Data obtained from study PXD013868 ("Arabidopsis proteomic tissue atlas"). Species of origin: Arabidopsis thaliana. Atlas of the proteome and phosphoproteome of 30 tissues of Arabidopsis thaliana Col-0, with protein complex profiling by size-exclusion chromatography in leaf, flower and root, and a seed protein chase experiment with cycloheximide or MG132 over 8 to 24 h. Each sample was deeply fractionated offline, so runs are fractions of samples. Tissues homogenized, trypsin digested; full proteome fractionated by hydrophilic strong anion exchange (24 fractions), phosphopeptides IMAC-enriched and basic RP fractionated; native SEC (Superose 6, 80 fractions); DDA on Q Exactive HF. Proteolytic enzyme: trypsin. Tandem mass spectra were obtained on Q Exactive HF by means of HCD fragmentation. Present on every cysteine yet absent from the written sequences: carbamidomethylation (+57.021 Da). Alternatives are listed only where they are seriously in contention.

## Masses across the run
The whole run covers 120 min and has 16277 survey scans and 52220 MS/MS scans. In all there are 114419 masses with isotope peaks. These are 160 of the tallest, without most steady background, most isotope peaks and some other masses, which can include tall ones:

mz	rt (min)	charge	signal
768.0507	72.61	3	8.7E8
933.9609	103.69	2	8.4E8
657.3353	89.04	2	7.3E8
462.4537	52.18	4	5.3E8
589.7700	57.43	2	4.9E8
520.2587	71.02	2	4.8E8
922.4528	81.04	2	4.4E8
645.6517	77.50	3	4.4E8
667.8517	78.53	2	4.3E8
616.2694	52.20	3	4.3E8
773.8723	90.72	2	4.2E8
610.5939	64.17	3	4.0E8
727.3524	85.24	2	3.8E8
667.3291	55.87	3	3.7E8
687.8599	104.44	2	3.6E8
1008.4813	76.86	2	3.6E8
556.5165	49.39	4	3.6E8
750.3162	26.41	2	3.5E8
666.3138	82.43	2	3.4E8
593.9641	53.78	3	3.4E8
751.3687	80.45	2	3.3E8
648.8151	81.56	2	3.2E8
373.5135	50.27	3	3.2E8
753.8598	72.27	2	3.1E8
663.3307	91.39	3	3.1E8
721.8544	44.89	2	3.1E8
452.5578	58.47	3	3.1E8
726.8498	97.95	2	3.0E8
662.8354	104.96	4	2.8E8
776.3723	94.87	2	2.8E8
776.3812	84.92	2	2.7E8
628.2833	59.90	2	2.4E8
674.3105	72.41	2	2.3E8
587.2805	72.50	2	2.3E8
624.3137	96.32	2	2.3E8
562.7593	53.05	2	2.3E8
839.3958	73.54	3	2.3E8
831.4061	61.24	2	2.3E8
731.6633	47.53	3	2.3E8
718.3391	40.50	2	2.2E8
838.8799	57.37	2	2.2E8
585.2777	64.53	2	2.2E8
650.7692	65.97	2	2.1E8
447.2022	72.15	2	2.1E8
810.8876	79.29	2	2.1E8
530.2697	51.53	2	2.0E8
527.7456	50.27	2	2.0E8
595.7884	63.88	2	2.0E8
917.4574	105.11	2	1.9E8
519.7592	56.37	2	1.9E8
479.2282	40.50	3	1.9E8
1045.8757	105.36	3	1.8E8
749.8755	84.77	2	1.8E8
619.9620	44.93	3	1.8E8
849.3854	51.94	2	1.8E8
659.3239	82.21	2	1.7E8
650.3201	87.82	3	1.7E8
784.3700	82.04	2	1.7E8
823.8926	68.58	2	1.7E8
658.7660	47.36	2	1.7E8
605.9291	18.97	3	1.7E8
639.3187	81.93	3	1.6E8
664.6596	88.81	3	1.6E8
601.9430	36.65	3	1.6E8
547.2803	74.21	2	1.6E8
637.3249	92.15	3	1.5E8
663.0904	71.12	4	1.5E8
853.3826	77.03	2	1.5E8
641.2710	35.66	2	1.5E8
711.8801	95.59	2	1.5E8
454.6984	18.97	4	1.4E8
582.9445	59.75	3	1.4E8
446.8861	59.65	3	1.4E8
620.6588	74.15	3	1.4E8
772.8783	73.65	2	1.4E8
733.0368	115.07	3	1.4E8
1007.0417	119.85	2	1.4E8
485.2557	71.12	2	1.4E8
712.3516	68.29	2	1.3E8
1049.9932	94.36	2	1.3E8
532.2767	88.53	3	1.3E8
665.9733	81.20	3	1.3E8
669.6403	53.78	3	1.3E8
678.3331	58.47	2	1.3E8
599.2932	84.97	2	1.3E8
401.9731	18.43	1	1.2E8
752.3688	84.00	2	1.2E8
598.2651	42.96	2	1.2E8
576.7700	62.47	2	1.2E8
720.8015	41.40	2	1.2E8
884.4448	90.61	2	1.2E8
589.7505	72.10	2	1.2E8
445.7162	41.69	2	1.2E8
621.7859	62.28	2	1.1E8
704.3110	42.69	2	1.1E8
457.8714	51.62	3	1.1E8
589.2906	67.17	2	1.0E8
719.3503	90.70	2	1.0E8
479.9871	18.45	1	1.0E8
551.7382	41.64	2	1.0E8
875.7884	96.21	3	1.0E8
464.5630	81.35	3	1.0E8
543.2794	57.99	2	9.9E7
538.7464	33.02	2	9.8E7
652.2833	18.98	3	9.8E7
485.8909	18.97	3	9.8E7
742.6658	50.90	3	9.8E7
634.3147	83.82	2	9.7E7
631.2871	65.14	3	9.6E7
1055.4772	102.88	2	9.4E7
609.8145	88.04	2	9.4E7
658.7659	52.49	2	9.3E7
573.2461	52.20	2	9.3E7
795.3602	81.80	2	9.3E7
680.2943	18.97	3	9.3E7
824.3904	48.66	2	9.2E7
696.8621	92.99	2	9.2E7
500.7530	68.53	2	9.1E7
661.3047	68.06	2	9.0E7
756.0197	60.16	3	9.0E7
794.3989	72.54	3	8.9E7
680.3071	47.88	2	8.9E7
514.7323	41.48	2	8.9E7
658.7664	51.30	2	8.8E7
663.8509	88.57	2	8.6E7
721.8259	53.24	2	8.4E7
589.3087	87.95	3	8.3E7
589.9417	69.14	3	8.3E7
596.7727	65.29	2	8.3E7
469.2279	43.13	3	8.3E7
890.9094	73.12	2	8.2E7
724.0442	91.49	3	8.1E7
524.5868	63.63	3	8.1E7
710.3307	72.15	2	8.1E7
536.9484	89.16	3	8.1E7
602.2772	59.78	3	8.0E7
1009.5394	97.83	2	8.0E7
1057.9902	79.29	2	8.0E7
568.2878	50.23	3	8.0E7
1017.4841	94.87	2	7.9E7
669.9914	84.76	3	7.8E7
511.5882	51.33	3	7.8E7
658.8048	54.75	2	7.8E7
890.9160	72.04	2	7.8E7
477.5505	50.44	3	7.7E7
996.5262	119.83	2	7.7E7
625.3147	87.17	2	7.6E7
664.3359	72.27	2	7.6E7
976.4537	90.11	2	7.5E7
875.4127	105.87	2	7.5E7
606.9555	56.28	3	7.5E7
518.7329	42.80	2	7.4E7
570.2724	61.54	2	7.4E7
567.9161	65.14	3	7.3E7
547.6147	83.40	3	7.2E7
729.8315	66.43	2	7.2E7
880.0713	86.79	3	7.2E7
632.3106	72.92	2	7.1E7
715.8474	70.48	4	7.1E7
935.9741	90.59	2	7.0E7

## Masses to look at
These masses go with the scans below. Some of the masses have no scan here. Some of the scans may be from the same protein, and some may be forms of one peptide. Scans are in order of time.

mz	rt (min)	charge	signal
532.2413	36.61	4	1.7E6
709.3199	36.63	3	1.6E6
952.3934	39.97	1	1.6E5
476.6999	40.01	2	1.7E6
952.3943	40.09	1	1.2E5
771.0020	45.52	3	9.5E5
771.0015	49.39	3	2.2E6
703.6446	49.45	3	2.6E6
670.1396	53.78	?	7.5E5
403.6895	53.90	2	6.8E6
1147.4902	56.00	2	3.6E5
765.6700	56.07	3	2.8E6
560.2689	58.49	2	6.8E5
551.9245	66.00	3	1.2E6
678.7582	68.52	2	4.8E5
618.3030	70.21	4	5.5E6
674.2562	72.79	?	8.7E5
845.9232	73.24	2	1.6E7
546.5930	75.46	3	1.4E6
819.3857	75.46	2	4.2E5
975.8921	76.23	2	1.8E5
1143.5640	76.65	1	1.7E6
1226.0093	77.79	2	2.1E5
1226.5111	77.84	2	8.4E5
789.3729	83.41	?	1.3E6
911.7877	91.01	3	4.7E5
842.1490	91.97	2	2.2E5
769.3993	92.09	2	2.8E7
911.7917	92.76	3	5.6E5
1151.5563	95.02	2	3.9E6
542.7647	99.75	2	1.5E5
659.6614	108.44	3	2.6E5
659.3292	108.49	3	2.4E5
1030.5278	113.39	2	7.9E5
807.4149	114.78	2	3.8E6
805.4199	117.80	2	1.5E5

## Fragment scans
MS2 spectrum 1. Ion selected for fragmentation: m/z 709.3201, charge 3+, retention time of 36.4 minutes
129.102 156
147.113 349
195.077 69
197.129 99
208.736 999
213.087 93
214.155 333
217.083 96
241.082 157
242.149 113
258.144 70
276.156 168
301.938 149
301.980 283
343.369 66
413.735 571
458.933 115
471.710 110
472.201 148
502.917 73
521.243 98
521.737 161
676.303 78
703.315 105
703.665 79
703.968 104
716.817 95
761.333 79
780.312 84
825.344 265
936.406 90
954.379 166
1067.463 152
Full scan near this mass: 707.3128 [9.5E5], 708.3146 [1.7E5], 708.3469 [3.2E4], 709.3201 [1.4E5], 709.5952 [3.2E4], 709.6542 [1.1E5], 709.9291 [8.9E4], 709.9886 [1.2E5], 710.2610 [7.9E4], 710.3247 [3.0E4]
Sequence: QLADHEHEVLEM(+15.99)NSNSEK, 90%
Fragment ions:
129.102	y1-H2O
147.113	y1
214.155	a2
217.083	int(SE)
242.149	b2
258.144	y2-H2O
276.156	y2
471.710	b8-H2O²⁺
472.201	b8-NH3²⁺
521.243	b9-H2O²⁺
521.737	b9-NH3²⁺
676.303	b6-H2O
703.315	precursor-H2O³⁺
716.817	y12²⁺
825.344	y7
954.379	y8
1067.463	y9

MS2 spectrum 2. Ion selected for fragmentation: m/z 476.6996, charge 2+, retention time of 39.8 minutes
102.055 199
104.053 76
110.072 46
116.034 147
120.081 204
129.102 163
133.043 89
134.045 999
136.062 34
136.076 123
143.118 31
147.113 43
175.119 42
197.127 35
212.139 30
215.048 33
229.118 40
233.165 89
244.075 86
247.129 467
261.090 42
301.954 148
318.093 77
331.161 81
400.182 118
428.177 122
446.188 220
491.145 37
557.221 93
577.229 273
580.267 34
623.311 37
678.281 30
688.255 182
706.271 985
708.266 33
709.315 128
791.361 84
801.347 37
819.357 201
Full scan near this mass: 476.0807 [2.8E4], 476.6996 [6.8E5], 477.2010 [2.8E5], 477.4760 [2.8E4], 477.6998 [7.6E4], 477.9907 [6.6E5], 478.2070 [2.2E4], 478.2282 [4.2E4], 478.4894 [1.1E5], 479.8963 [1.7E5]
Sequence: KSDDMELD, 99%
Fragment ions:
102.055	imm. E
104.053	imm. M
116.034	y1-H2O
134.045	y1
229.118	y2-H2O
247.129	y2
261.090	int(ME)
318.093	int(SDD)
331.161	b3
428.177	b4-H2O
446.188	b4
491.145	int(DDME)
577.229	b5
678.281	a6
688.255	b6-H2O
706.271	b6
791.361	a7
801.347	b7-H2O
819.357	b7

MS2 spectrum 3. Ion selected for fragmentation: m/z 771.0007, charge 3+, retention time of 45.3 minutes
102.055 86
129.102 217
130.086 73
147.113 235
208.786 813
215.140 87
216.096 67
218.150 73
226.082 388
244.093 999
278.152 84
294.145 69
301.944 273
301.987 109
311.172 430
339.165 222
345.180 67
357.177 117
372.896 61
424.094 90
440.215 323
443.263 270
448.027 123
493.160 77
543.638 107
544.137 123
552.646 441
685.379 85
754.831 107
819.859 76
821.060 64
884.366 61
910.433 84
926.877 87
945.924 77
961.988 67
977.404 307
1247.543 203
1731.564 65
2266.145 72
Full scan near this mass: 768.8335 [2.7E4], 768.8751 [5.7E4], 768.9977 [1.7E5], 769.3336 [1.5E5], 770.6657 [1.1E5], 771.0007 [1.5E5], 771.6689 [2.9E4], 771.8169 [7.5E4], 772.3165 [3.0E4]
Sequence: ENITSEEM(+15.99)ISEENHQSSAMK isolated at M+1, 90%
Fragment ions:
102.055	a1
129.102	y1-H2O
130.086	y1-NH3
147.113	y1
215.140	int(IT)
216.096	a2
226.082	b2-H2O
244.093	b2
278.152	y2
339.165	b3-H2O
357.177	b3
440.215	b4-H2O
493.160	int(SEEM(+15.99))
926.877	y16²⁺
977.404	y17²⁺
1247.543	y11

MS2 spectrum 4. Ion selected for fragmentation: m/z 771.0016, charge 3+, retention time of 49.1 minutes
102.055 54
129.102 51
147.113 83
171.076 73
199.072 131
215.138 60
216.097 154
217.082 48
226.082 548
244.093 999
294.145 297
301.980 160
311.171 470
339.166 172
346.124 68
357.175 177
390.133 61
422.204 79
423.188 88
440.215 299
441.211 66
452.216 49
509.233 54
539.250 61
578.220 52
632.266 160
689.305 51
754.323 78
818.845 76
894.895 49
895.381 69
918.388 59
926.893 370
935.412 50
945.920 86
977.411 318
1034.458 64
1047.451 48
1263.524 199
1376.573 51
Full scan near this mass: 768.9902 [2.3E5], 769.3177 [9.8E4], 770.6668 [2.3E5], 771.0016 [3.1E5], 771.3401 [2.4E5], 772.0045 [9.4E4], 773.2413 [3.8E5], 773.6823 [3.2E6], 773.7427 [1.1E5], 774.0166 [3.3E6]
Sequence: ENITSEEMISEENHQSSAM(+15.99)K isolated at M+1, 99%
Fragment ions:
102.055	a1
129.102	y1-H2O
147.113	y1
199.072	int(SE-H2O)
215.138	int(IT)
216.097	a2
217.082	int(SE)
226.082	b2-H2O
244.093	b2
294.145	y2
339.166	b3-H2O
346.124	int(SEE)
357.175	b3
390.133	int(EEM)
440.215	b4-H2O
452.216	y4
539.250	y5
632.266	y11²⁺
754.323	y13²⁺
818.845	y14²⁺
918.388	y16-NH3²⁺
926.893	y16²⁺
977.411	y17²⁺
1047.451	b9
1263.524	b11

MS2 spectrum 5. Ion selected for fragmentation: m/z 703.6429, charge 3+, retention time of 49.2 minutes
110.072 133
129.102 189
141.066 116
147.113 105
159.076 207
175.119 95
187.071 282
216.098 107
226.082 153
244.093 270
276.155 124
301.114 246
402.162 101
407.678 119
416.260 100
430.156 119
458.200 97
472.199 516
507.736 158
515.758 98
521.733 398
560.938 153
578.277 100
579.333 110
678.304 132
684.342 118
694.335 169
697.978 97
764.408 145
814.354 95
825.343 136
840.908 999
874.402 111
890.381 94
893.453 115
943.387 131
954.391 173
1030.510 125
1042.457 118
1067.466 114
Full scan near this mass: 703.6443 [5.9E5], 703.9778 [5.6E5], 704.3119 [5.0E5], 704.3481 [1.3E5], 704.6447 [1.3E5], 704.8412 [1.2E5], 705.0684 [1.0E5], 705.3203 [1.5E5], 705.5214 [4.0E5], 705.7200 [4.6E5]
Compared with scan 1, the neutral mass is about 17.03 Da lighter. The peaks in common include that scan's y1, y2, y7, y8 and y9.
Sequence: (-17.03)-QLADHEHEVLEM(+15.99)NSNSEK, 90%
Fragment ions:
110.072	imm. H
129.102	y1-H2O
147.113	y1
276.155	y2
407.678	b7²⁺
472.199	b8²⁺
521.733	b9²⁺
578.277	b10²⁺
678.304	y6
697.978	precursor-NH3³⁺
814.354	b7
825.343	y7
890.381	y8-CH4SO
943.387	b8
954.391	y8
1042.457	b9
1067.466	y9

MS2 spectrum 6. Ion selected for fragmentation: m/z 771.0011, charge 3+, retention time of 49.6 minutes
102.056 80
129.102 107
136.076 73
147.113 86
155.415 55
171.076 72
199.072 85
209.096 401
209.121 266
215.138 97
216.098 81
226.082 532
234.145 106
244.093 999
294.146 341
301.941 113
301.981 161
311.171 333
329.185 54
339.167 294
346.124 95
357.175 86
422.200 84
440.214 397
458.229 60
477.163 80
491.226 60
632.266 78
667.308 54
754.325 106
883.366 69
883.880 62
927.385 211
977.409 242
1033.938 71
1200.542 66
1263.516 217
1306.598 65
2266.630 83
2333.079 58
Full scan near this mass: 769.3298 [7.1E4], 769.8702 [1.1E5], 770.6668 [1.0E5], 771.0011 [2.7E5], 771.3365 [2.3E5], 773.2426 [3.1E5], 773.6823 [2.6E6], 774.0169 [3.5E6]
Sequence: ENITSEEMISEENHQSSAM(+15.99)K isolated at M+1, 90%
Fragment ions:
102.056	a1
129.102	y1-H2O
147.113	y1
215.138	int(IT)
216.098	a2
226.082	b2-H2O
244.093	b2
294.146	y2
329.185	a3
339.167	b3-H2O
346.124	int(SEE)
357.175	b3
440.214	b4-H2O
458.229	b4
477.163	int(SEEM)
632.266	y11²⁺
667.308	y6
754.325	y13²⁺
883.366	y15²⁺
977.409	y17²⁺
1033.938	y18²⁺
1263.516	y11

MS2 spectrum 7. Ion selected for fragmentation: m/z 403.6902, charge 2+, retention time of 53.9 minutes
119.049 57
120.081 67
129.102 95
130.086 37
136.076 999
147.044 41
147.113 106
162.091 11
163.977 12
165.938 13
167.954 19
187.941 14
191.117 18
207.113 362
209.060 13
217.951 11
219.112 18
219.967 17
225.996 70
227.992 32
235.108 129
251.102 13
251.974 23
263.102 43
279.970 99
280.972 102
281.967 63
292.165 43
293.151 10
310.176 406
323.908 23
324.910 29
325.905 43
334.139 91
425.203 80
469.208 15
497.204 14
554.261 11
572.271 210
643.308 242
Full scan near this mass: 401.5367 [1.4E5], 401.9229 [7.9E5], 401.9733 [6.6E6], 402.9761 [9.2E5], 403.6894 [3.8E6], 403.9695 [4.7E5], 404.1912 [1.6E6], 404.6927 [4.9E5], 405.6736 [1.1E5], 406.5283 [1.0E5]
Sequence: SFFTGFT, 30%; else another sequence or form, 70%
Fragment ions:
120.081	imm. F
207.113	a2
235.108	b2
425.203	y4
554.261	y5-H2O
572.271	y5

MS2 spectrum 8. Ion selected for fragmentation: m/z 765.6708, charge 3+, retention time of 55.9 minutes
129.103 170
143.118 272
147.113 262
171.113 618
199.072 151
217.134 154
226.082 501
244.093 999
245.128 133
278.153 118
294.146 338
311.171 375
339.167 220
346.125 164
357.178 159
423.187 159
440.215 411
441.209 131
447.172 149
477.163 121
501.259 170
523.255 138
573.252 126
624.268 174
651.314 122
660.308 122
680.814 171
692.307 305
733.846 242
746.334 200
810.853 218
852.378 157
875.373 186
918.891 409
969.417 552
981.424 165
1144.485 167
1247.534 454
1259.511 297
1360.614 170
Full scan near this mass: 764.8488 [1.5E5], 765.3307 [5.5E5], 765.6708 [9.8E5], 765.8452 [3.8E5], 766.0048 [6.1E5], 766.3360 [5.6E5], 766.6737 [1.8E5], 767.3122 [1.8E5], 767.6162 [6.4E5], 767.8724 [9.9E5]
Sequence: ENITSEEMISEENHQSSAMK isolated at M+1, 99%
Fragment ions:
129.103	y1-H2O
147.113	y1
226.082	b2-H2O
244.093	b2
278.153	y2
339.167	b3-H2O
346.125	int(SEE)
357.178	b3
440.215	b4-H2O
447.172	int(TSEE)
477.163	int(SEEM)
523.255	y5
624.268	y11²⁺
651.314	y6
680.814	y12²⁺
746.334	y13²⁺
810.853	y14²⁺
875.373	y15²⁺
918.891	y16²⁺
969.417	y17²⁺
1247.534	y11
1360.614	y12

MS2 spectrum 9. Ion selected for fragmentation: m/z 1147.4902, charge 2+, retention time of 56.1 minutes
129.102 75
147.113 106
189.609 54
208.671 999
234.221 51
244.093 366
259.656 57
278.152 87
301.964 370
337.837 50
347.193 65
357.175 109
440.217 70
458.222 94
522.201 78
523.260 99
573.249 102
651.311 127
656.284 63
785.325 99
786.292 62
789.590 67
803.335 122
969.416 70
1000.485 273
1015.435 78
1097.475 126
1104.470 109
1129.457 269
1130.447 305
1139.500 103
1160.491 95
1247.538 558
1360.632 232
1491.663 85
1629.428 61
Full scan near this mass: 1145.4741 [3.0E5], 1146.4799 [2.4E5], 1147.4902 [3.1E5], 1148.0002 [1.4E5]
Sequence: ENITSEEMISEENHQSSAMK, 90%
Fragment ions:
129.102	y1-H2O
147.113	y1
244.093	b2
278.152	y2
357.175	b3
440.217	b4-H2O
458.222	b4
523.260	y5
651.311	y6
656.284	b6-H2O
785.325	b7-H2O
803.335	b7
969.416	y17²⁺
1160.491	y10
1247.538	y11
1360.632	y12
1491.663	y13

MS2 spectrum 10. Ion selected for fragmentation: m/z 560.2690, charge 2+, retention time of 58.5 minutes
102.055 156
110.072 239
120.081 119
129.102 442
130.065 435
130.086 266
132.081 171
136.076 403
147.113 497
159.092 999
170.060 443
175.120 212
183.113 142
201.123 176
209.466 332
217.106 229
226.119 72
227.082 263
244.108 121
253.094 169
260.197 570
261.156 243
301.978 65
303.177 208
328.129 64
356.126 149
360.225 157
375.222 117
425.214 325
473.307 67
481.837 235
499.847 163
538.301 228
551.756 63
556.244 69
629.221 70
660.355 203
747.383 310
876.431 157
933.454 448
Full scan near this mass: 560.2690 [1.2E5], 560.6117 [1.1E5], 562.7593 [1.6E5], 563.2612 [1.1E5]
Sequence: WGESGEVDIK, 85%; else WGESGEVDLK, 10%
Leucine and isoleucine cannot be told apart here.
Fragment ions (best match):
102.055	imm. E
129.102	y1-H2O
130.086	y1-NH3
147.113	y1
159.092	imm. W
244.108	b2
260.197	y2
375.222	y3
551.756	precursor-NH3²⁺
660.355	y6
747.383	y7
876.431	y8
933.454	y9

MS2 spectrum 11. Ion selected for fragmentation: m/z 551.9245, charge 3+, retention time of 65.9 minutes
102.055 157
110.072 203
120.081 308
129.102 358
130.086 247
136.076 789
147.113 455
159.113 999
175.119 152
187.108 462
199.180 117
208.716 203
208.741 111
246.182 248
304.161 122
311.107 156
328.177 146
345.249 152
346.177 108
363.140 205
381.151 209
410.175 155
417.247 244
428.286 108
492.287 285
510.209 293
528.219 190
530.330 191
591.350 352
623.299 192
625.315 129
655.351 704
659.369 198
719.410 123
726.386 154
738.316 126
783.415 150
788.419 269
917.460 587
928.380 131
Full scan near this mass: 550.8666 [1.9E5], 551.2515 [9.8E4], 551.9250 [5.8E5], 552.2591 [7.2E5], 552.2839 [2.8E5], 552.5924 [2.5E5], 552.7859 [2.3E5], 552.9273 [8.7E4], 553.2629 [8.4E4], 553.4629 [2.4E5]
Sequence: ENHFLDDGAYM(+15.99)VVK, 99%
Fragment ions:
102.055	a1
110.072	imm. H
120.081	imm. F
129.102	y1-H2O
130.086	y1-NH3
136.076	imm. Y
147.113	y1
246.182	y2
311.107	int(YM(+15.99))
328.177	y5²⁺
345.249	y3
346.177	int(M(+15.99)VV)
363.140	b3-H2O
381.151	b3
410.175	int(YM(+15.99)V)
428.286	y4-CH4SO
492.287	y4
510.209	b4-H2O
528.219	b4
591.350	y5-CH4SO
623.299	b5-H2O
655.351	y5
719.410	y7-CH4SO
726.386	y6
738.316	b6-H2O
783.415	y7
928.380	b8
Probably mixed in: SVEEEILER, 2+, precursor 552.28. Ions: y1 175.119, b2 187.108, y2 304.161, y3 417.247, y4 530.330, y5 659.369, y6 788.419, y7 917.460

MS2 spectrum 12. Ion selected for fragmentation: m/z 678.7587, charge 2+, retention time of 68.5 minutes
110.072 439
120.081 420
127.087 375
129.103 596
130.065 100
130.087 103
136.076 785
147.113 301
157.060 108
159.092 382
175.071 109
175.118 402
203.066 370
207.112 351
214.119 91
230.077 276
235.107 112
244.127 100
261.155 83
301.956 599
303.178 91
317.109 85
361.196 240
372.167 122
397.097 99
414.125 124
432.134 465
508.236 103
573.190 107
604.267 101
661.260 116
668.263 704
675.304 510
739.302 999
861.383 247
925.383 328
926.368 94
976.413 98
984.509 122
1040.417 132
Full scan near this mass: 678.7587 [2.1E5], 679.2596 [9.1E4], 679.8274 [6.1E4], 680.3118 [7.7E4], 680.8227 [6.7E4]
Sequence: SDNDWACM(+15.99)WR, 99%
Fragment ions:
159.092	imm. W
175.071	a2
175.118	y1
203.066	b2
230.077	int(DN)
317.109	b3
361.196	y2
414.125	b4-H2O
432.134	b4
508.236	y3
604.267	y4-CH4SO
668.263	y4
675.304	y5-CH4SO
739.302	y5
861.383	y6-CH4SO
925.383	y6
976.413	y7-CH4SO
1040.417	y7

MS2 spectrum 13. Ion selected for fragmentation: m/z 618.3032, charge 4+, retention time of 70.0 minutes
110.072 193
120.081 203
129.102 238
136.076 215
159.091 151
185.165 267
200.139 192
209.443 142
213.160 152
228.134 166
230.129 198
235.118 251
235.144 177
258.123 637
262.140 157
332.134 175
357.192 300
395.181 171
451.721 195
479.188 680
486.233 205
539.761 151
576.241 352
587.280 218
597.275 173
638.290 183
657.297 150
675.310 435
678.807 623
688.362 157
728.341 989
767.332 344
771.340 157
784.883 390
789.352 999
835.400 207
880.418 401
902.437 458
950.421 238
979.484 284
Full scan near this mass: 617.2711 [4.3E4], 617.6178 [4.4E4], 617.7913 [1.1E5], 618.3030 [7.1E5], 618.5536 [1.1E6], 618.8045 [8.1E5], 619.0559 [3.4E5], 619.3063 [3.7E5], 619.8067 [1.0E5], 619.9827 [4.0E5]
Sequence: HPDEPVNLIVYDKDTFTSHDK, 99%
Fragment ions:
110.072	imm. H
120.081	imm. F
129.102	y1-H2O
136.076	imm. Y
185.165	int(IV-CO)
200.139	int(NL-CO)
213.160	int(IV)
228.134	int(NL)
235.118	b2
262.140	y2
332.134	b3-H2O
395.181	b7²⁺
451.721	b8²⁺
479.188	b4
486.233	y4
539.761	y9²⁺
576.241	b5
587.280	y5
597.275	y10²⁺
657.297	b6-H2O
675.310	b6
678.807	y11²⁺
728.341	y12²⁺
771.340	b7-H2O
784.883	y13²⁺
789.352	b7
835.400	y7
902.437	b8
950.421	y8
Probably mixed in: WAVIEADYNR, 2+, precursor 618.80. Ions: b2 258.123, b3 357.192, y5 638.290, y6 767.332, y7 880.418, y8 979.484

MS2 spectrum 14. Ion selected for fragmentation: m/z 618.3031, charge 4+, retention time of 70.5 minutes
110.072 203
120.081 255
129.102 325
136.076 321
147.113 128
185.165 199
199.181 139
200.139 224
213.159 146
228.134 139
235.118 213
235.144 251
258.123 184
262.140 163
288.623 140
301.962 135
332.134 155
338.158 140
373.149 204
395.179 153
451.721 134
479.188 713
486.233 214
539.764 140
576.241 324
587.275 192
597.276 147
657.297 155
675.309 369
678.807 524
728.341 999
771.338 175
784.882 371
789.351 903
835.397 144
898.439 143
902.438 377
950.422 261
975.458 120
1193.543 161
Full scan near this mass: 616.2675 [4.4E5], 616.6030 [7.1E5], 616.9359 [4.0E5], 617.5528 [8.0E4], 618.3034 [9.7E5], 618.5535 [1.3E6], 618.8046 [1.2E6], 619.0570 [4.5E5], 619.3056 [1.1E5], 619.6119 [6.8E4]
Same precursor as scan 13. Recurring here: that scan's y5, y7, y8, y9²⁺, y10²⁺, y11²⁺, y12²⁺ and y13²⁺.
Sequence: HPDEPVNLIVYDKDTFTSHDK, 99%
Fragment ions:
110.072	imm. H
120.081	imm. F
129.102	y1-H2O
136.076	imm. Y
147.113	y1
185.165	int(IV-CO)
200.139	int(NL-CO)
213.159	int(IV)
228.134	int(NL)
235.118	b2
262.140	y2
288.623	b5²⁺
332.134	b3-H2O
338.158	b6²⁺
395.179	b7²⁺
451.721	b8²⁺
479.188	b4
486.233	y4
539.764	y9²⁺
576.241	b5
587.275	y5
597.276	y10²⁺
657.297	b6-H2O
675.309	b6
678.807	y11²⁺
728.341	y12²⁺
771.338	b7-H2O
784.882	y13²⁺
789.351	b7
835.397	y7
898.439	y15²⁺
902.438	b8
950.422	y8
1193.543	y10

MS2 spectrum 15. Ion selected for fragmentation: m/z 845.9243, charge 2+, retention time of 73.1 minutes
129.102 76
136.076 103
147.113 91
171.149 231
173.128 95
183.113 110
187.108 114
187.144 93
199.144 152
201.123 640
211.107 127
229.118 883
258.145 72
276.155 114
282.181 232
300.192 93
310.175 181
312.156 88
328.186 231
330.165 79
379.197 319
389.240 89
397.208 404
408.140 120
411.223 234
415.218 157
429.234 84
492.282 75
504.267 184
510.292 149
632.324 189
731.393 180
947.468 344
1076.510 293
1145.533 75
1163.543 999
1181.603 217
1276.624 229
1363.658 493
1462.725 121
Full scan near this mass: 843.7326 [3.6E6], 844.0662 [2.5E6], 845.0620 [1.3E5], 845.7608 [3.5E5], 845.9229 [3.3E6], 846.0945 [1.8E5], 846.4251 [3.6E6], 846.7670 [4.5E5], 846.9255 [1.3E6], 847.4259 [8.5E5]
Sequence: EVVSLSETDVQDIEK, 99%
Fragment ions:
129.102	y1-H2O
147.113	y1
171.149	int(VV-CO)
187.108	int(VS)
199.144	int(VV)
201.123	a2
211.107	b2-H2O
229.118	b2
258.145	y2-H2O
276.155	y2
300.192	a3
310.175	b3-H2O
312.156	int(LSE-H2O)
328.186	b3
330.165	int(LSE)
389.240	y3
397.208	b4-H2O
415.218	b4
504.267	y4
510.292	b5-H2O
632.324	y5
731.393	y6
947.468	y8
1076.510	y9
1145.533	y10-H2O
1163.543	y10
1276.624	y11
1363.658	y12
1462.725	y13

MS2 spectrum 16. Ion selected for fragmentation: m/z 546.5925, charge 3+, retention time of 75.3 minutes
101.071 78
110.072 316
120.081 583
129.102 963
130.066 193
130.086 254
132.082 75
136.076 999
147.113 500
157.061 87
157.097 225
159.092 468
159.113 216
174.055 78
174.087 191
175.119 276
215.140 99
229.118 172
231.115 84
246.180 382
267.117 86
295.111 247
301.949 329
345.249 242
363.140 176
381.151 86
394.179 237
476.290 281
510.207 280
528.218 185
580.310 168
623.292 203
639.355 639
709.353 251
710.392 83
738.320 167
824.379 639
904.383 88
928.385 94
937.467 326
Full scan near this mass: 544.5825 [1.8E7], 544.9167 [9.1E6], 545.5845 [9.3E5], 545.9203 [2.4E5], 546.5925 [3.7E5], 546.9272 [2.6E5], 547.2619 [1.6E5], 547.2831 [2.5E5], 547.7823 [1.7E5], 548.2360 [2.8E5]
Compared with scan 11, the neutral mass is about 16.00 Da lighter. Shared peaks include scan 11's b3, b4, b8, y1, y2 and y3. Moved by the same mass: that scan's y4 to 476.290, y5 to 639.355, y6 to 710.392.
Sequence: ENHFLDDGAYMVVK, 99%
Fragment ions:
110.072	imm. H
120.081	imm. F
129.102	y1-H2O
130.086	y1-NH3
136.076	imm. Y
147.113	y1
229.118	int(LD)
231.115	int(MV)
246.180	y2
267.117	int(YM-CO)
295.111	int(YM)
345.249	y3
363.140	b3-H2O
381.151	b3
394.179	int(YMV)
476.290	y4
510.207	b4-H2O
528.218	b4
623.292	b5-H2O
639.355	y5
710.392	y6
738.320	b6-H2O
928.385	b8

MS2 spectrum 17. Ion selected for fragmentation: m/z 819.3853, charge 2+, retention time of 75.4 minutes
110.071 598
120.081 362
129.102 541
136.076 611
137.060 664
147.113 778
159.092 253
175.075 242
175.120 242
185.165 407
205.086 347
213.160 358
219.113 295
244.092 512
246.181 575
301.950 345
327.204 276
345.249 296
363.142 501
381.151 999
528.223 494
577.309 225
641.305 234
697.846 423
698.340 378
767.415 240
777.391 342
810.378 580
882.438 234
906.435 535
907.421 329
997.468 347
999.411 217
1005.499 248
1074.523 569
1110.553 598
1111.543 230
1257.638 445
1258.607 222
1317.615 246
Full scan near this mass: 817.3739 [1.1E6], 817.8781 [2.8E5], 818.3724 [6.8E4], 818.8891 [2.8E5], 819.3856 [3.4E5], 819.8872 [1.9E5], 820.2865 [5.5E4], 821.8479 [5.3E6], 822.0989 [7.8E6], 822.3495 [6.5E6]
Same neutral mass as scan 16, at another charge and at about the same time. The peaks in common include scan 16's b3, b4, y1, y2 and y3.
Sequence: ENHFLDDGAYMVVK, 99%
Fragment ions:
110.071	imm. H
120.081	imm. F
129.102	y1-H2O
136.076	imm. Y
147.113	y1
244.092	b2
246.181	y2
345.249	y3
363.142	b3-H2O
381.151	b3
528.223	b4
641.305	b5
697.846	y12²⁺
767.415	y7
810.378	precursor-H2O²⁺
882.438	y8
997.468	y9
999.411	b9
1110.553	y10
1257.638	y11

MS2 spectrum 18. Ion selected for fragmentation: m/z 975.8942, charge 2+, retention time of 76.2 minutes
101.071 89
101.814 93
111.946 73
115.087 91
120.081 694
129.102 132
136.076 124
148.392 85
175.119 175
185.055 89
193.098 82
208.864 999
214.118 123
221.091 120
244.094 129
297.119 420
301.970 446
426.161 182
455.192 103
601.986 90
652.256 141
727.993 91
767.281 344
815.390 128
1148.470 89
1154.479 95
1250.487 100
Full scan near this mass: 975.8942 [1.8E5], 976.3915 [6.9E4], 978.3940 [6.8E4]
Sequence: unknown

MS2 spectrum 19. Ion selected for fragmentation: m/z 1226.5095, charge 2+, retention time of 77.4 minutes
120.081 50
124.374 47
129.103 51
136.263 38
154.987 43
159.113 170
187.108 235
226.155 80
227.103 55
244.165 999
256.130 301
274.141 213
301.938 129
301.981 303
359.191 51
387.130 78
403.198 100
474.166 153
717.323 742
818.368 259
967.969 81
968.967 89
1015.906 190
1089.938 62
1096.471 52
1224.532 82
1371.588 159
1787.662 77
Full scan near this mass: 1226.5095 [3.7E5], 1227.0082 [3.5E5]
Sequence: SVSFPECGSEFQDYTPCTDPK isolated at M+1, 99%
Fragment ions:
120.081	imm. F
129.103	y1-H2O
159.113	a2
187.108	b2
226.155	y2-H2O
227.103	int(PE)
244.165	y2
256.130	b3-H2O
274.141	b3
359.191	y3
403.198	b4-H2O
474.166	int(PCTD)
717.323	y6
818.368	y7
1015.906	y17²⁺
1096.471	y9
1224.532	y10
1371.588	y11
1787.662	y15-NH3

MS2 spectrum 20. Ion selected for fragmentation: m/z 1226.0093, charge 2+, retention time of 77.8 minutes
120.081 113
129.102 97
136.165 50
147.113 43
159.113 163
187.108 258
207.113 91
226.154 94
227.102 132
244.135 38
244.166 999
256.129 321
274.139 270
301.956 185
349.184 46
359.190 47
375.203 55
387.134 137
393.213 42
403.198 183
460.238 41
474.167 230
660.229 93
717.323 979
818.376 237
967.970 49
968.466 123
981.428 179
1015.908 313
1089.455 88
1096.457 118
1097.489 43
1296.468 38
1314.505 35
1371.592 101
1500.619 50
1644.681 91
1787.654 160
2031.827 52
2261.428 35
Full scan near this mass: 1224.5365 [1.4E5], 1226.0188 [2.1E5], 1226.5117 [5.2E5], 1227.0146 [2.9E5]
Sequence: SVSFPECGSEFQDYTPCTDPK, 99%
Fragment ions:
120.081	imm. F
129.102	y1-H2O
147.113	y1
159.113	a2
187.108	b2
226.154	y2-H2O
227.102	int(PE)
244.166	y2
256.129	b3-H2O
274.139	b3
359.190	y3
387.134	int(PEC)
403.198	b4-H2O
460.238	y4
474.167	int(PCTD)
660.229	int(PECGSE)
717.323	y6
818.376	y7
981.428	y8
1015.908	y17²⁺
1089.455	y18²⁺
1096.457	y9
1371.592	y11
1500.619	y12
1644.681	y14

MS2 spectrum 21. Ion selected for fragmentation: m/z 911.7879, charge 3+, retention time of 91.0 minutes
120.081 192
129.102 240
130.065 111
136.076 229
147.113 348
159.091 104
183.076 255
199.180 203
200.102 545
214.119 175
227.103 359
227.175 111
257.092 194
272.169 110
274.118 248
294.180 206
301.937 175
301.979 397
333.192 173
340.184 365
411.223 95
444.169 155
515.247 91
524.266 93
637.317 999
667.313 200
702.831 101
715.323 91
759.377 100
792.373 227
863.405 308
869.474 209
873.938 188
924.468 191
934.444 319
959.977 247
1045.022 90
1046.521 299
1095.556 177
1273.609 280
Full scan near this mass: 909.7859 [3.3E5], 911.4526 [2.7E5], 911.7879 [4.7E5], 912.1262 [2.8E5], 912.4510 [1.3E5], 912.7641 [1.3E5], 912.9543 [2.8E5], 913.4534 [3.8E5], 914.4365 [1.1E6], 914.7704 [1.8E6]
Sequence: AQEDVTAVATN(+0.98)GAGPVETHLVFTEFK isolated at M+1, 90%
Fragment ions:
120.081	imm. F
129.102	y1-H2O
147.113	y1
183.076	b2-NH3
200.102	b2
294.180	y2
444.169	b4
524.266	y4
715.323	b7
873.938	y16²⁺
924.468	y17²⁺
959.977	y18²⁺
1045.022	y20²⁺
1095.556	y21²⁺

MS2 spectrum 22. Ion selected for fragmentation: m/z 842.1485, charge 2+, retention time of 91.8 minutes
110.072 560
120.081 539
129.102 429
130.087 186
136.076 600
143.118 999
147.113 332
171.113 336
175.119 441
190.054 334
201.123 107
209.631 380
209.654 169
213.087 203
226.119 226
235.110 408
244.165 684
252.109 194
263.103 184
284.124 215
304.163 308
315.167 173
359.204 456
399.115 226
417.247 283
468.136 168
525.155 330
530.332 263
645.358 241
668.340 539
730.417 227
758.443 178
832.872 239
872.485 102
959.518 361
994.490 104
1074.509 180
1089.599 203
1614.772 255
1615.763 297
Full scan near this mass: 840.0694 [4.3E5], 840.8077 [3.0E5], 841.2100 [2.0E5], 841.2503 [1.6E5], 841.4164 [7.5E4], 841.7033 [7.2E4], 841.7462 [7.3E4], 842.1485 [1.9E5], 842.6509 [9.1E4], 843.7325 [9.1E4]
Sequence: none found

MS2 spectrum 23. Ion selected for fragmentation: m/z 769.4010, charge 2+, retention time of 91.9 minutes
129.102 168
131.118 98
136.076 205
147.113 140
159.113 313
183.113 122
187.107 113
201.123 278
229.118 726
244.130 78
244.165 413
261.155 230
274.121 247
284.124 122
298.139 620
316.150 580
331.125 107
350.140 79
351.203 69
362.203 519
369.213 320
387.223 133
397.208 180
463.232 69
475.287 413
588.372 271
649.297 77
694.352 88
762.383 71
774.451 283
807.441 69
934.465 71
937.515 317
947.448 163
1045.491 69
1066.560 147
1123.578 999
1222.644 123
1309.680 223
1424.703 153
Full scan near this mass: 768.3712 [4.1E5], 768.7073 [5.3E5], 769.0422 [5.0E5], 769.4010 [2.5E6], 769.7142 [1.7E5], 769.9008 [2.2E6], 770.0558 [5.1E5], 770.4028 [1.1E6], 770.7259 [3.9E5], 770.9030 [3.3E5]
Sequence: IDSVGEYWLLTNK, 99%
Fragment ions:
129.102	y1-H2O
136.076	imm. Y
147.113	y1
159.113	int(SV-CO)
187.107	int(SV)
201.123	a2
229.118	b2
244.130	y2-NH3
261.155	y2
298.139	b3-H2O
316.150	b3
362.203	y3
397.208	b4-H2O
463.232	int(YWL)
475.287	y4
588.372	y5
774.451	y6
937.515	y7
1045.491	b9-H2O
1066.560	y8
1123.578	y9
1222.644	y10
1309.680	y11
1424.703	y12

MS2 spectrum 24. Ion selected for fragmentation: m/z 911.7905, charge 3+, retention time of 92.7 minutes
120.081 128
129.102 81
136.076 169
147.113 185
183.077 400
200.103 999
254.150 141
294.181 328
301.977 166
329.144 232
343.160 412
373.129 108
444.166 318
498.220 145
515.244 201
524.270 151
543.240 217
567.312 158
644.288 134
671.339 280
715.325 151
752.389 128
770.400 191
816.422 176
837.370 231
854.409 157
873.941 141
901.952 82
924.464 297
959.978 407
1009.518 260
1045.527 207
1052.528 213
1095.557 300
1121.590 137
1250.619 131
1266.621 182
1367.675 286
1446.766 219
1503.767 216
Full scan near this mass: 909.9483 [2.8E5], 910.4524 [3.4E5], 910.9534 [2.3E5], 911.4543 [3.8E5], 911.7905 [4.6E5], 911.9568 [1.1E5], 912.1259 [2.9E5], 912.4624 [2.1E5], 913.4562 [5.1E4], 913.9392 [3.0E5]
Sequence: AQEDVTAVATN(+0.98)GAGPVETHLVFTEFK isolated at M+1, 90%
Fragment ions:
120.081	imm. F
129.102	y1-H2O
147.113	y1
183.077	b2-NH3
200.103	b2
254.150	int(GPV)
294.181	y2
329.144	b3
444.166	b4
515.244	a5
524.270	y4
543.240	b5
644.288	b6
671.339	y5
715.325	b7
752.389	y13²⁺
770.400	y6
816.422	y15²⁺
873.941	y16²⁺
924.464	y17²⁺
959.978	y18²⁺
1009.518	y19²⁺
1095.557	y21²⁺
1121.590	y9
1250.619	y10
1446.766	y12
1503.767	y13

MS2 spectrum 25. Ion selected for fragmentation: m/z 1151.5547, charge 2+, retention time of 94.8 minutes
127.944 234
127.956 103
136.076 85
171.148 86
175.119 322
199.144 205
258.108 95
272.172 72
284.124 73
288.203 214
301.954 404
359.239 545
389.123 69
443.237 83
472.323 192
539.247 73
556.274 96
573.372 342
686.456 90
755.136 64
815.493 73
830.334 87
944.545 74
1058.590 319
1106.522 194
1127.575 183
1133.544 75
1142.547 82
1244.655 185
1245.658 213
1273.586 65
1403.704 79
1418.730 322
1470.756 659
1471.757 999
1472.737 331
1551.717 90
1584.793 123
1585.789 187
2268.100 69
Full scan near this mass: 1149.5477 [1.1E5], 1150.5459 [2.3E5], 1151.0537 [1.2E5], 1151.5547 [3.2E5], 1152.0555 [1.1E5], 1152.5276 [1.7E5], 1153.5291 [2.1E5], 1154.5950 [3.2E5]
Sequence: VVENNCNPEWNEELTLALR isolated at M+2, 98%
Fragment ions:
171.148	a2
175.119	y1
199.144	b2
288.203	y2
359.239	y3
389.123	int(NNC)
472.323	y4
539.247	b5-NH3
556.274	b5
573.372	y5
686.456	y6
815.493	y7
830.334	b7
944.545	y8
1058.590	y9
1244.655	y10
1245.658	y10+i
1470.756	y12
1471.757	y12+i
1584.793	y13
1585.789	y13+i

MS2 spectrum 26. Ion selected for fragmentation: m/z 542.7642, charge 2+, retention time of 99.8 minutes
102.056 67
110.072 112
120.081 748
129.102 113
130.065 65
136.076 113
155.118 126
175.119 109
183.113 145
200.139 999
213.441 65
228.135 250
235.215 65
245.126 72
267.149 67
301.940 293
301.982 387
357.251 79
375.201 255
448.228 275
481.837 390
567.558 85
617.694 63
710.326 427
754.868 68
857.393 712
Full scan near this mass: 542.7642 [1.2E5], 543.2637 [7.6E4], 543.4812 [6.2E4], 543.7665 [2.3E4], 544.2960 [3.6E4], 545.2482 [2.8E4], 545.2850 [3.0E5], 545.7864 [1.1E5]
Sequence: NLFFDWSR, 60%; else another sequence or form, 40%
Fragment ions:
120.081	imm. F
175.119	y1
200.139	a2
228.135	b2
245.126	y2-NH3
375.201	b3
448.228	y3
710.326	y5
857.393	y6

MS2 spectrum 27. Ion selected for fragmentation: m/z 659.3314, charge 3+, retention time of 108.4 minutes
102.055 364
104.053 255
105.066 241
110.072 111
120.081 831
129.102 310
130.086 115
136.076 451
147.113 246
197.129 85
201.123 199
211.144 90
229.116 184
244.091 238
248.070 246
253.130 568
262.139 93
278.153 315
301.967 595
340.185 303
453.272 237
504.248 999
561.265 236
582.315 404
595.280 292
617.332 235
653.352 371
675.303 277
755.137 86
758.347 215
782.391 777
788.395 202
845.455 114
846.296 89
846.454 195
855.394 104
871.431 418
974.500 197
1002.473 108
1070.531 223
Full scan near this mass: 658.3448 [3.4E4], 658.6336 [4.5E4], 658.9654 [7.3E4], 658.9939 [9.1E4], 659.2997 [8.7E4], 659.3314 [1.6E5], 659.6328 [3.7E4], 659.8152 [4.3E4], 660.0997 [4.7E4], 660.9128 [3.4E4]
Sequence: GVSHYVDLMQDLIPEMK isolated at M+1, 95%
Fragment ions:
102.055	imm. E
104.053	imm. M
110.072	imm. H
129.102	a2
130.086	y1-NH3
136.076	imm. Y
147.113	y1
278.153	y2
340.185	int(IPE)
453.272	int(LIPE)
504.248	y4
617.332	y5
758.347	b7
871.431	b8
1002.473	b9

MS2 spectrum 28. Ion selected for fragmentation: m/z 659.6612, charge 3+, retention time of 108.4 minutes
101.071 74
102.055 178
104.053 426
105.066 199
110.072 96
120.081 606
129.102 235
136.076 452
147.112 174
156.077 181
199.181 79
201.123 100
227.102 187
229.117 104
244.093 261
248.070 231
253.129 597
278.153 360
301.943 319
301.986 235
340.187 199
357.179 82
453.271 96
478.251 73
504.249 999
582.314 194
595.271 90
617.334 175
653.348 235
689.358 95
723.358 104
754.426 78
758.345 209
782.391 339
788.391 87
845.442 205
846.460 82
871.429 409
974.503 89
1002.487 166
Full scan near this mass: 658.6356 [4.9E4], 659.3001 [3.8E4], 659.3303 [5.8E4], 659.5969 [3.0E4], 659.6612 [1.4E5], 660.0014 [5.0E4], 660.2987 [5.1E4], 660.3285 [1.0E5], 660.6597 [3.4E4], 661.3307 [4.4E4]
Sequence: GVSHYVDLMQDLIPEMK isolated at M+2, 98%
Fragment ions:
101.071	imm. Q
102.055	imm. E
104.053	imm. M
110.072	imm. H
129.102	a2
136.076	imm. Y
147.112	y1
201.123	int(DL-CO)
227.102	int(PE)
229.117	int(DL)
244.093	int(QD)
278.153	y2
340.187	int(IPE)
357.179	int(QDL)
453.271	int(LIPE)
478.251	y8-H2O²⁺
504.249	y4
617.334	y5
758.345	b7
845.442	y7
871.429	b8

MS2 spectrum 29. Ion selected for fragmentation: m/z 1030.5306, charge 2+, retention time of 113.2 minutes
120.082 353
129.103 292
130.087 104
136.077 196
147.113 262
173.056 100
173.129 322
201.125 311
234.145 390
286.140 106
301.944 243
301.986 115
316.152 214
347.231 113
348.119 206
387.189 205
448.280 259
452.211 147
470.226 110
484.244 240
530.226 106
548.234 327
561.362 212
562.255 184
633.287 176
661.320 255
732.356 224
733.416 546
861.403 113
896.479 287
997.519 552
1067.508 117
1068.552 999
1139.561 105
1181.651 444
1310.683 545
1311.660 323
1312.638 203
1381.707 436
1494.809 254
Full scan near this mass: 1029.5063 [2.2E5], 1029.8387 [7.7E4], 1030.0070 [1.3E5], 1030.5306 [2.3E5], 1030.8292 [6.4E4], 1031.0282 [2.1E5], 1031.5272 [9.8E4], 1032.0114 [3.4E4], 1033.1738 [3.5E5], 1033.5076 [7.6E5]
Sequence: TVDSYLAEIATYGDLTISK, 99%
Fragment ions:
129.103	y1-H2O
130.087	y1-NH3
136.077	imm. Y
147.113	y1
173.056	int(GD)
173.129	a2
201.125	b2
234.145	y2
286.140	int(GDL)
316.152	b3
347.231	y3
387.189	int(GDLT)
448.280	y4
548.234	b5-H2O
561.362	y5
661.320	b6-H2O
732.356	b7-H2O
733.416	y7
861.403	b8-H2O
896.479	y8
997.519	y9
1068.552	y10
1181.651	y11
1310.683	y12
1381.707	y13
1494.809	y14

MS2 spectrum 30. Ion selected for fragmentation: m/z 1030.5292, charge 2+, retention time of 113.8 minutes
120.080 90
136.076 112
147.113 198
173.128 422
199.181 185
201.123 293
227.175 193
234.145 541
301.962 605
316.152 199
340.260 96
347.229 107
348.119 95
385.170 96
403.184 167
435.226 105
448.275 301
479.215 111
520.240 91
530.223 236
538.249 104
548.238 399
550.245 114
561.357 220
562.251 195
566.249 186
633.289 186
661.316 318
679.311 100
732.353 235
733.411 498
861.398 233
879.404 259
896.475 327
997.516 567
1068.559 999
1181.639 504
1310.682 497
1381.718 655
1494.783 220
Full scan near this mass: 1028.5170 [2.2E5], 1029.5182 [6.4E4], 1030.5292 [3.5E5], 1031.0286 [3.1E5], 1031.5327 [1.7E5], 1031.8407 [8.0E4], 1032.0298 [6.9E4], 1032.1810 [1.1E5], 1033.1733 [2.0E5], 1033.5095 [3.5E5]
Same precursor as scan 29. Shared peaks include that scan's y7, y8, y9, y10, y11, y12, y13 and y14.
Sequence: TVDSYLAEIATYGDLTISK, 99%
Fragment ions:
136.076	imm. Y
147.113	y1
173.128	a2
201.123	b2
234.145	y2
316.152	b3
347.229	y3
385.170	b4-H2O
403.184	b4
435.226	int(SYLA)
448.275	y4
479.215	int(DSYL)
538.249	a5
548.238	b5-H2O
561.357	y5
566.249	b5
661.316	b6-H2O
732.353	b7-H2O
733.411	y7
861.398	b8-H2O
879.404	b8
896.475	y8
997.516	y9
1068.559	y10
1181.639	y11
1310.682	y12
1381.718	y13
1494.783	y14

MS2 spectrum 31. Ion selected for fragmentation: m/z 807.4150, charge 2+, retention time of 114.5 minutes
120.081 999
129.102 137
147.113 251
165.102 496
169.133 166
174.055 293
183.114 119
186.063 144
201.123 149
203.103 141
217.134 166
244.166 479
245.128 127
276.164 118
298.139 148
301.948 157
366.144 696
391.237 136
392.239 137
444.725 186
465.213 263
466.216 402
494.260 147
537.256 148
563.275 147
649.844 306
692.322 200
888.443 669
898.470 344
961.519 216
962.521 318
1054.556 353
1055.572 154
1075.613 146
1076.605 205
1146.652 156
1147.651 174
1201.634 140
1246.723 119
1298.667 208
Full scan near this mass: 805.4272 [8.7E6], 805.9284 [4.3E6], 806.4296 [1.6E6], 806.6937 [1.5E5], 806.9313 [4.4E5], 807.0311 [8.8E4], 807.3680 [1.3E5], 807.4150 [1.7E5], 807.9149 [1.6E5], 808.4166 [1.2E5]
Sequence: VTDPFGVTW(+3.99)IFAEK, 85%; else another sequence or form, 15%
Fragment ions:
120.081	imm. F
129.102	y1-H2O
147.113	y1
183.114	b2-H2O
201.123	b2
298.139	b3-H2O
494.260	y4
649.844	y11²⁺
898.470	y7
1054.556	y9
1201.634	y10
1298.667	y11

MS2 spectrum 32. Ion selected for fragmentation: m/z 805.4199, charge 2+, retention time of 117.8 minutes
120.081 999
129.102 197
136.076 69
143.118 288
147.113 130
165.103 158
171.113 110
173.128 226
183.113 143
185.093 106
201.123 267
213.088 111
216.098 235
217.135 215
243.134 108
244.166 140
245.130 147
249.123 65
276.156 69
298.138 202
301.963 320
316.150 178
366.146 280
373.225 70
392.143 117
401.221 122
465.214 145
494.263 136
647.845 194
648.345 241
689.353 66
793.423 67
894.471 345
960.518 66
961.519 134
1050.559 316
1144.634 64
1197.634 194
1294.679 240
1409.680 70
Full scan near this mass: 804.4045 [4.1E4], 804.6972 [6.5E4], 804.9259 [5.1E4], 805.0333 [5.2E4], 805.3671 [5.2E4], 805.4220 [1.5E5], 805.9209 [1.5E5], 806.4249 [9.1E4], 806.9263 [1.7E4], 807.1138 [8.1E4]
Relative to scan 31, the neutral mass is about 3.99 Da lighter. Recurring here: scan 31's b2, y1 and y4. Shifted by that mass, divided by the ion's charge: that scan's y7 to 894.471, y9 to 1050.559, y10 to 1197.634, y11 to 1294.679, y11²⁺ to 647.845.
Sequence: VTDPFGVTWIFAEK, 99%
Fragment ions:
120.081	imm. F
129.102	y1-H2O
147.113	y1
173.128	a2
183.113	b2-H2O
185.093	int(DP-CO)
201.123	b2
213.088	int(DP)
217.135	int(PF-CO)
245.130	int(PF)
276.156	y2
298.138	b3-H2O
316.150	b3
401.221	int(TWI)
494.263	y4
647.845	y11²⁺
648.345	y11²⁺+i
793.423	y6
894.471	y7
1050.559	y9
1197.634	y10
1294.679	y11

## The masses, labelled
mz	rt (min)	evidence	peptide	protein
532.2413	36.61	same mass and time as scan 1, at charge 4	QLADHEHEVLEM(+15.99)NSNSEK	VHA-a1
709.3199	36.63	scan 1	QLADHEHEVLEM(+15.99)NSNSEK	VHA-a1
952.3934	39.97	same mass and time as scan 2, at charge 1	KSDDMELD	HSP70-16
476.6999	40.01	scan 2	KSDDMELD	HSP70-16
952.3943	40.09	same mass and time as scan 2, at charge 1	KSDDMELD	HSP70-16
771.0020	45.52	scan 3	ENITSEEM(+15.99)ISEENHQSSAMK isolated at M+1	HSP70-16
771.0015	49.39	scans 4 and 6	ENITSEEMISEENHQSSAM(+15.99)K isolated at M+1	HSP70-16
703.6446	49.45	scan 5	(-17.03)-QLADHEHEVLEM(+15.99)NSNSEK	VHA-a1
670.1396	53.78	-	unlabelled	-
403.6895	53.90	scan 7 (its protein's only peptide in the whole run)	SFFTGFT (only a guess)	Uncharacterized protein (A0A178U7C7), if the peptide is right (rests on one peptide)
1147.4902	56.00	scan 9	ENITSEEMISEENHQSSAMK	HSP70-16
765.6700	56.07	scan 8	ENITSEEMISEENHQSSAMK isolated at M+1	HSP70-16
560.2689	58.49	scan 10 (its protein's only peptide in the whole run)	WGESGEVDIK	CYP51G1 (rests on one peptide)
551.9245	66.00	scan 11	ENHFLDDGAYM(+15.99)VVK	phosphoglucomutase (alpha-D-glucose-1,6-bisphosphate-dependent) (A0A7G2E3S3)
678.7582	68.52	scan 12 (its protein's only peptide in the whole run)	SDNDWACM(+15.99)WR	MIP2 (rests on one peptide)
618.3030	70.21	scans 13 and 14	HPDEPVNLIVYDKDTFTSHDK	phosphoglucomutase (alpha-D-glucose-1,6-bisphosphate-dependent) (A0A7G2E3S3)
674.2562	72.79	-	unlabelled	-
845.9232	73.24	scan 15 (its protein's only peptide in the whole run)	EVVSLSETDVQDIEK	ERDJ2B (rests on one peptide)
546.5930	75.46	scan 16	ENHFLDDGAYMVVK	phosphoglucomutase (alpha-D-glucose-1,6-bisphosphate-dependent) (A0A7G2E3S3)
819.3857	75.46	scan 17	ENHFLDDGAYMVVK	phosphoglucomutase (alpha-D-glucose-1,6-bisphosphate-dependent) (A0A7G2E3S3)
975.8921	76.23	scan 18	unlabelled	-
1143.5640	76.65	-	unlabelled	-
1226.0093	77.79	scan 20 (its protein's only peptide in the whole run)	SVSFPECGSEFQDYTPCTDPK	At1g31850 (rests on one peptide)
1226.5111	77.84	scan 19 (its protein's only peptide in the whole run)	SVSFPECGSEFQDYTPCTDPK isolated at M+1	At1g31850 (rests on one peptide)
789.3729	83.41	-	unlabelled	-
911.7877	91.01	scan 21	AQEDVTAVATN(+0.98)GAGPVETHLVFTEFK isolated at M+1	At5g48480
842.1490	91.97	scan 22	unlabelled	-
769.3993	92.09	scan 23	IDSVGEYWLLTNK	CER2
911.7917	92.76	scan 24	AQEDVTAVATN(+0.98)GAGPVETHLVFTEFK isolated at M+1	At5g48480
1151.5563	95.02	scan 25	VVENNCNPEWNEELTLALR isolated at M+2	phosphoglucomutase (alpha-D-glucose-1,6-bisphosphate-dependent) (A0A7G2E3S3)
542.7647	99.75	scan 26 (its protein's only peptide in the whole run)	NLFFDWSR (uncertain)	ALA5, if the peptide is right (rests on one peptide)
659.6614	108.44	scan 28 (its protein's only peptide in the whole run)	GVSHYVDLMQDLIPEMK isolated at M+2	At1g31850 (rests on one peptide)
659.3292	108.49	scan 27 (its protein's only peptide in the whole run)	GVSHYVDLMQDLIPEMK isolated at M+1	At1g31850 (rests on one peptide)
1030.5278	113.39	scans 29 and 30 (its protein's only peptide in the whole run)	TVDSYLAEIATYGDLTISK	RPT2 (rests on one peptide)
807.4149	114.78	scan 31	VTDPFGVTW(+3.99)IFAEK	At5g48480
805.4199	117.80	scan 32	VTDPFGVTWIFAEK	At5g48480

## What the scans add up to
- Scans 2, 3, 4, 6, 8 and 9: 2 peptides of Heat shock 70 kDa protein 16 (HSP70-16, Q9SAB1). These scans cover residues 501-520 and 756-763 of its 763 residues.
- Scans 11, 13, 14, 16, 17 and 25: 3 peptides of phosphoglucomutase (alpha-D-glucose-1,6-bisphosphate-dependent) (AT9943_LOCUS5174, A0A7G2E3S3). These scans cover residues 43-82 and 600-613 of its 783 residues.
- Scans 19, 20, 27 and 28: 2 peptides of Probable methyltransferase PMT20 (At1g31850, Q9C6S7). These scans cover residues 73-93 and 179-195 of its 603 residues.
- Scans 21, 24, 31 and 32: 2 peptides of Uncharacterized protein At5g48480 (At5g48480, Q9LV66). These scans cover residues 2-27 and 142-155 of its 166 residues.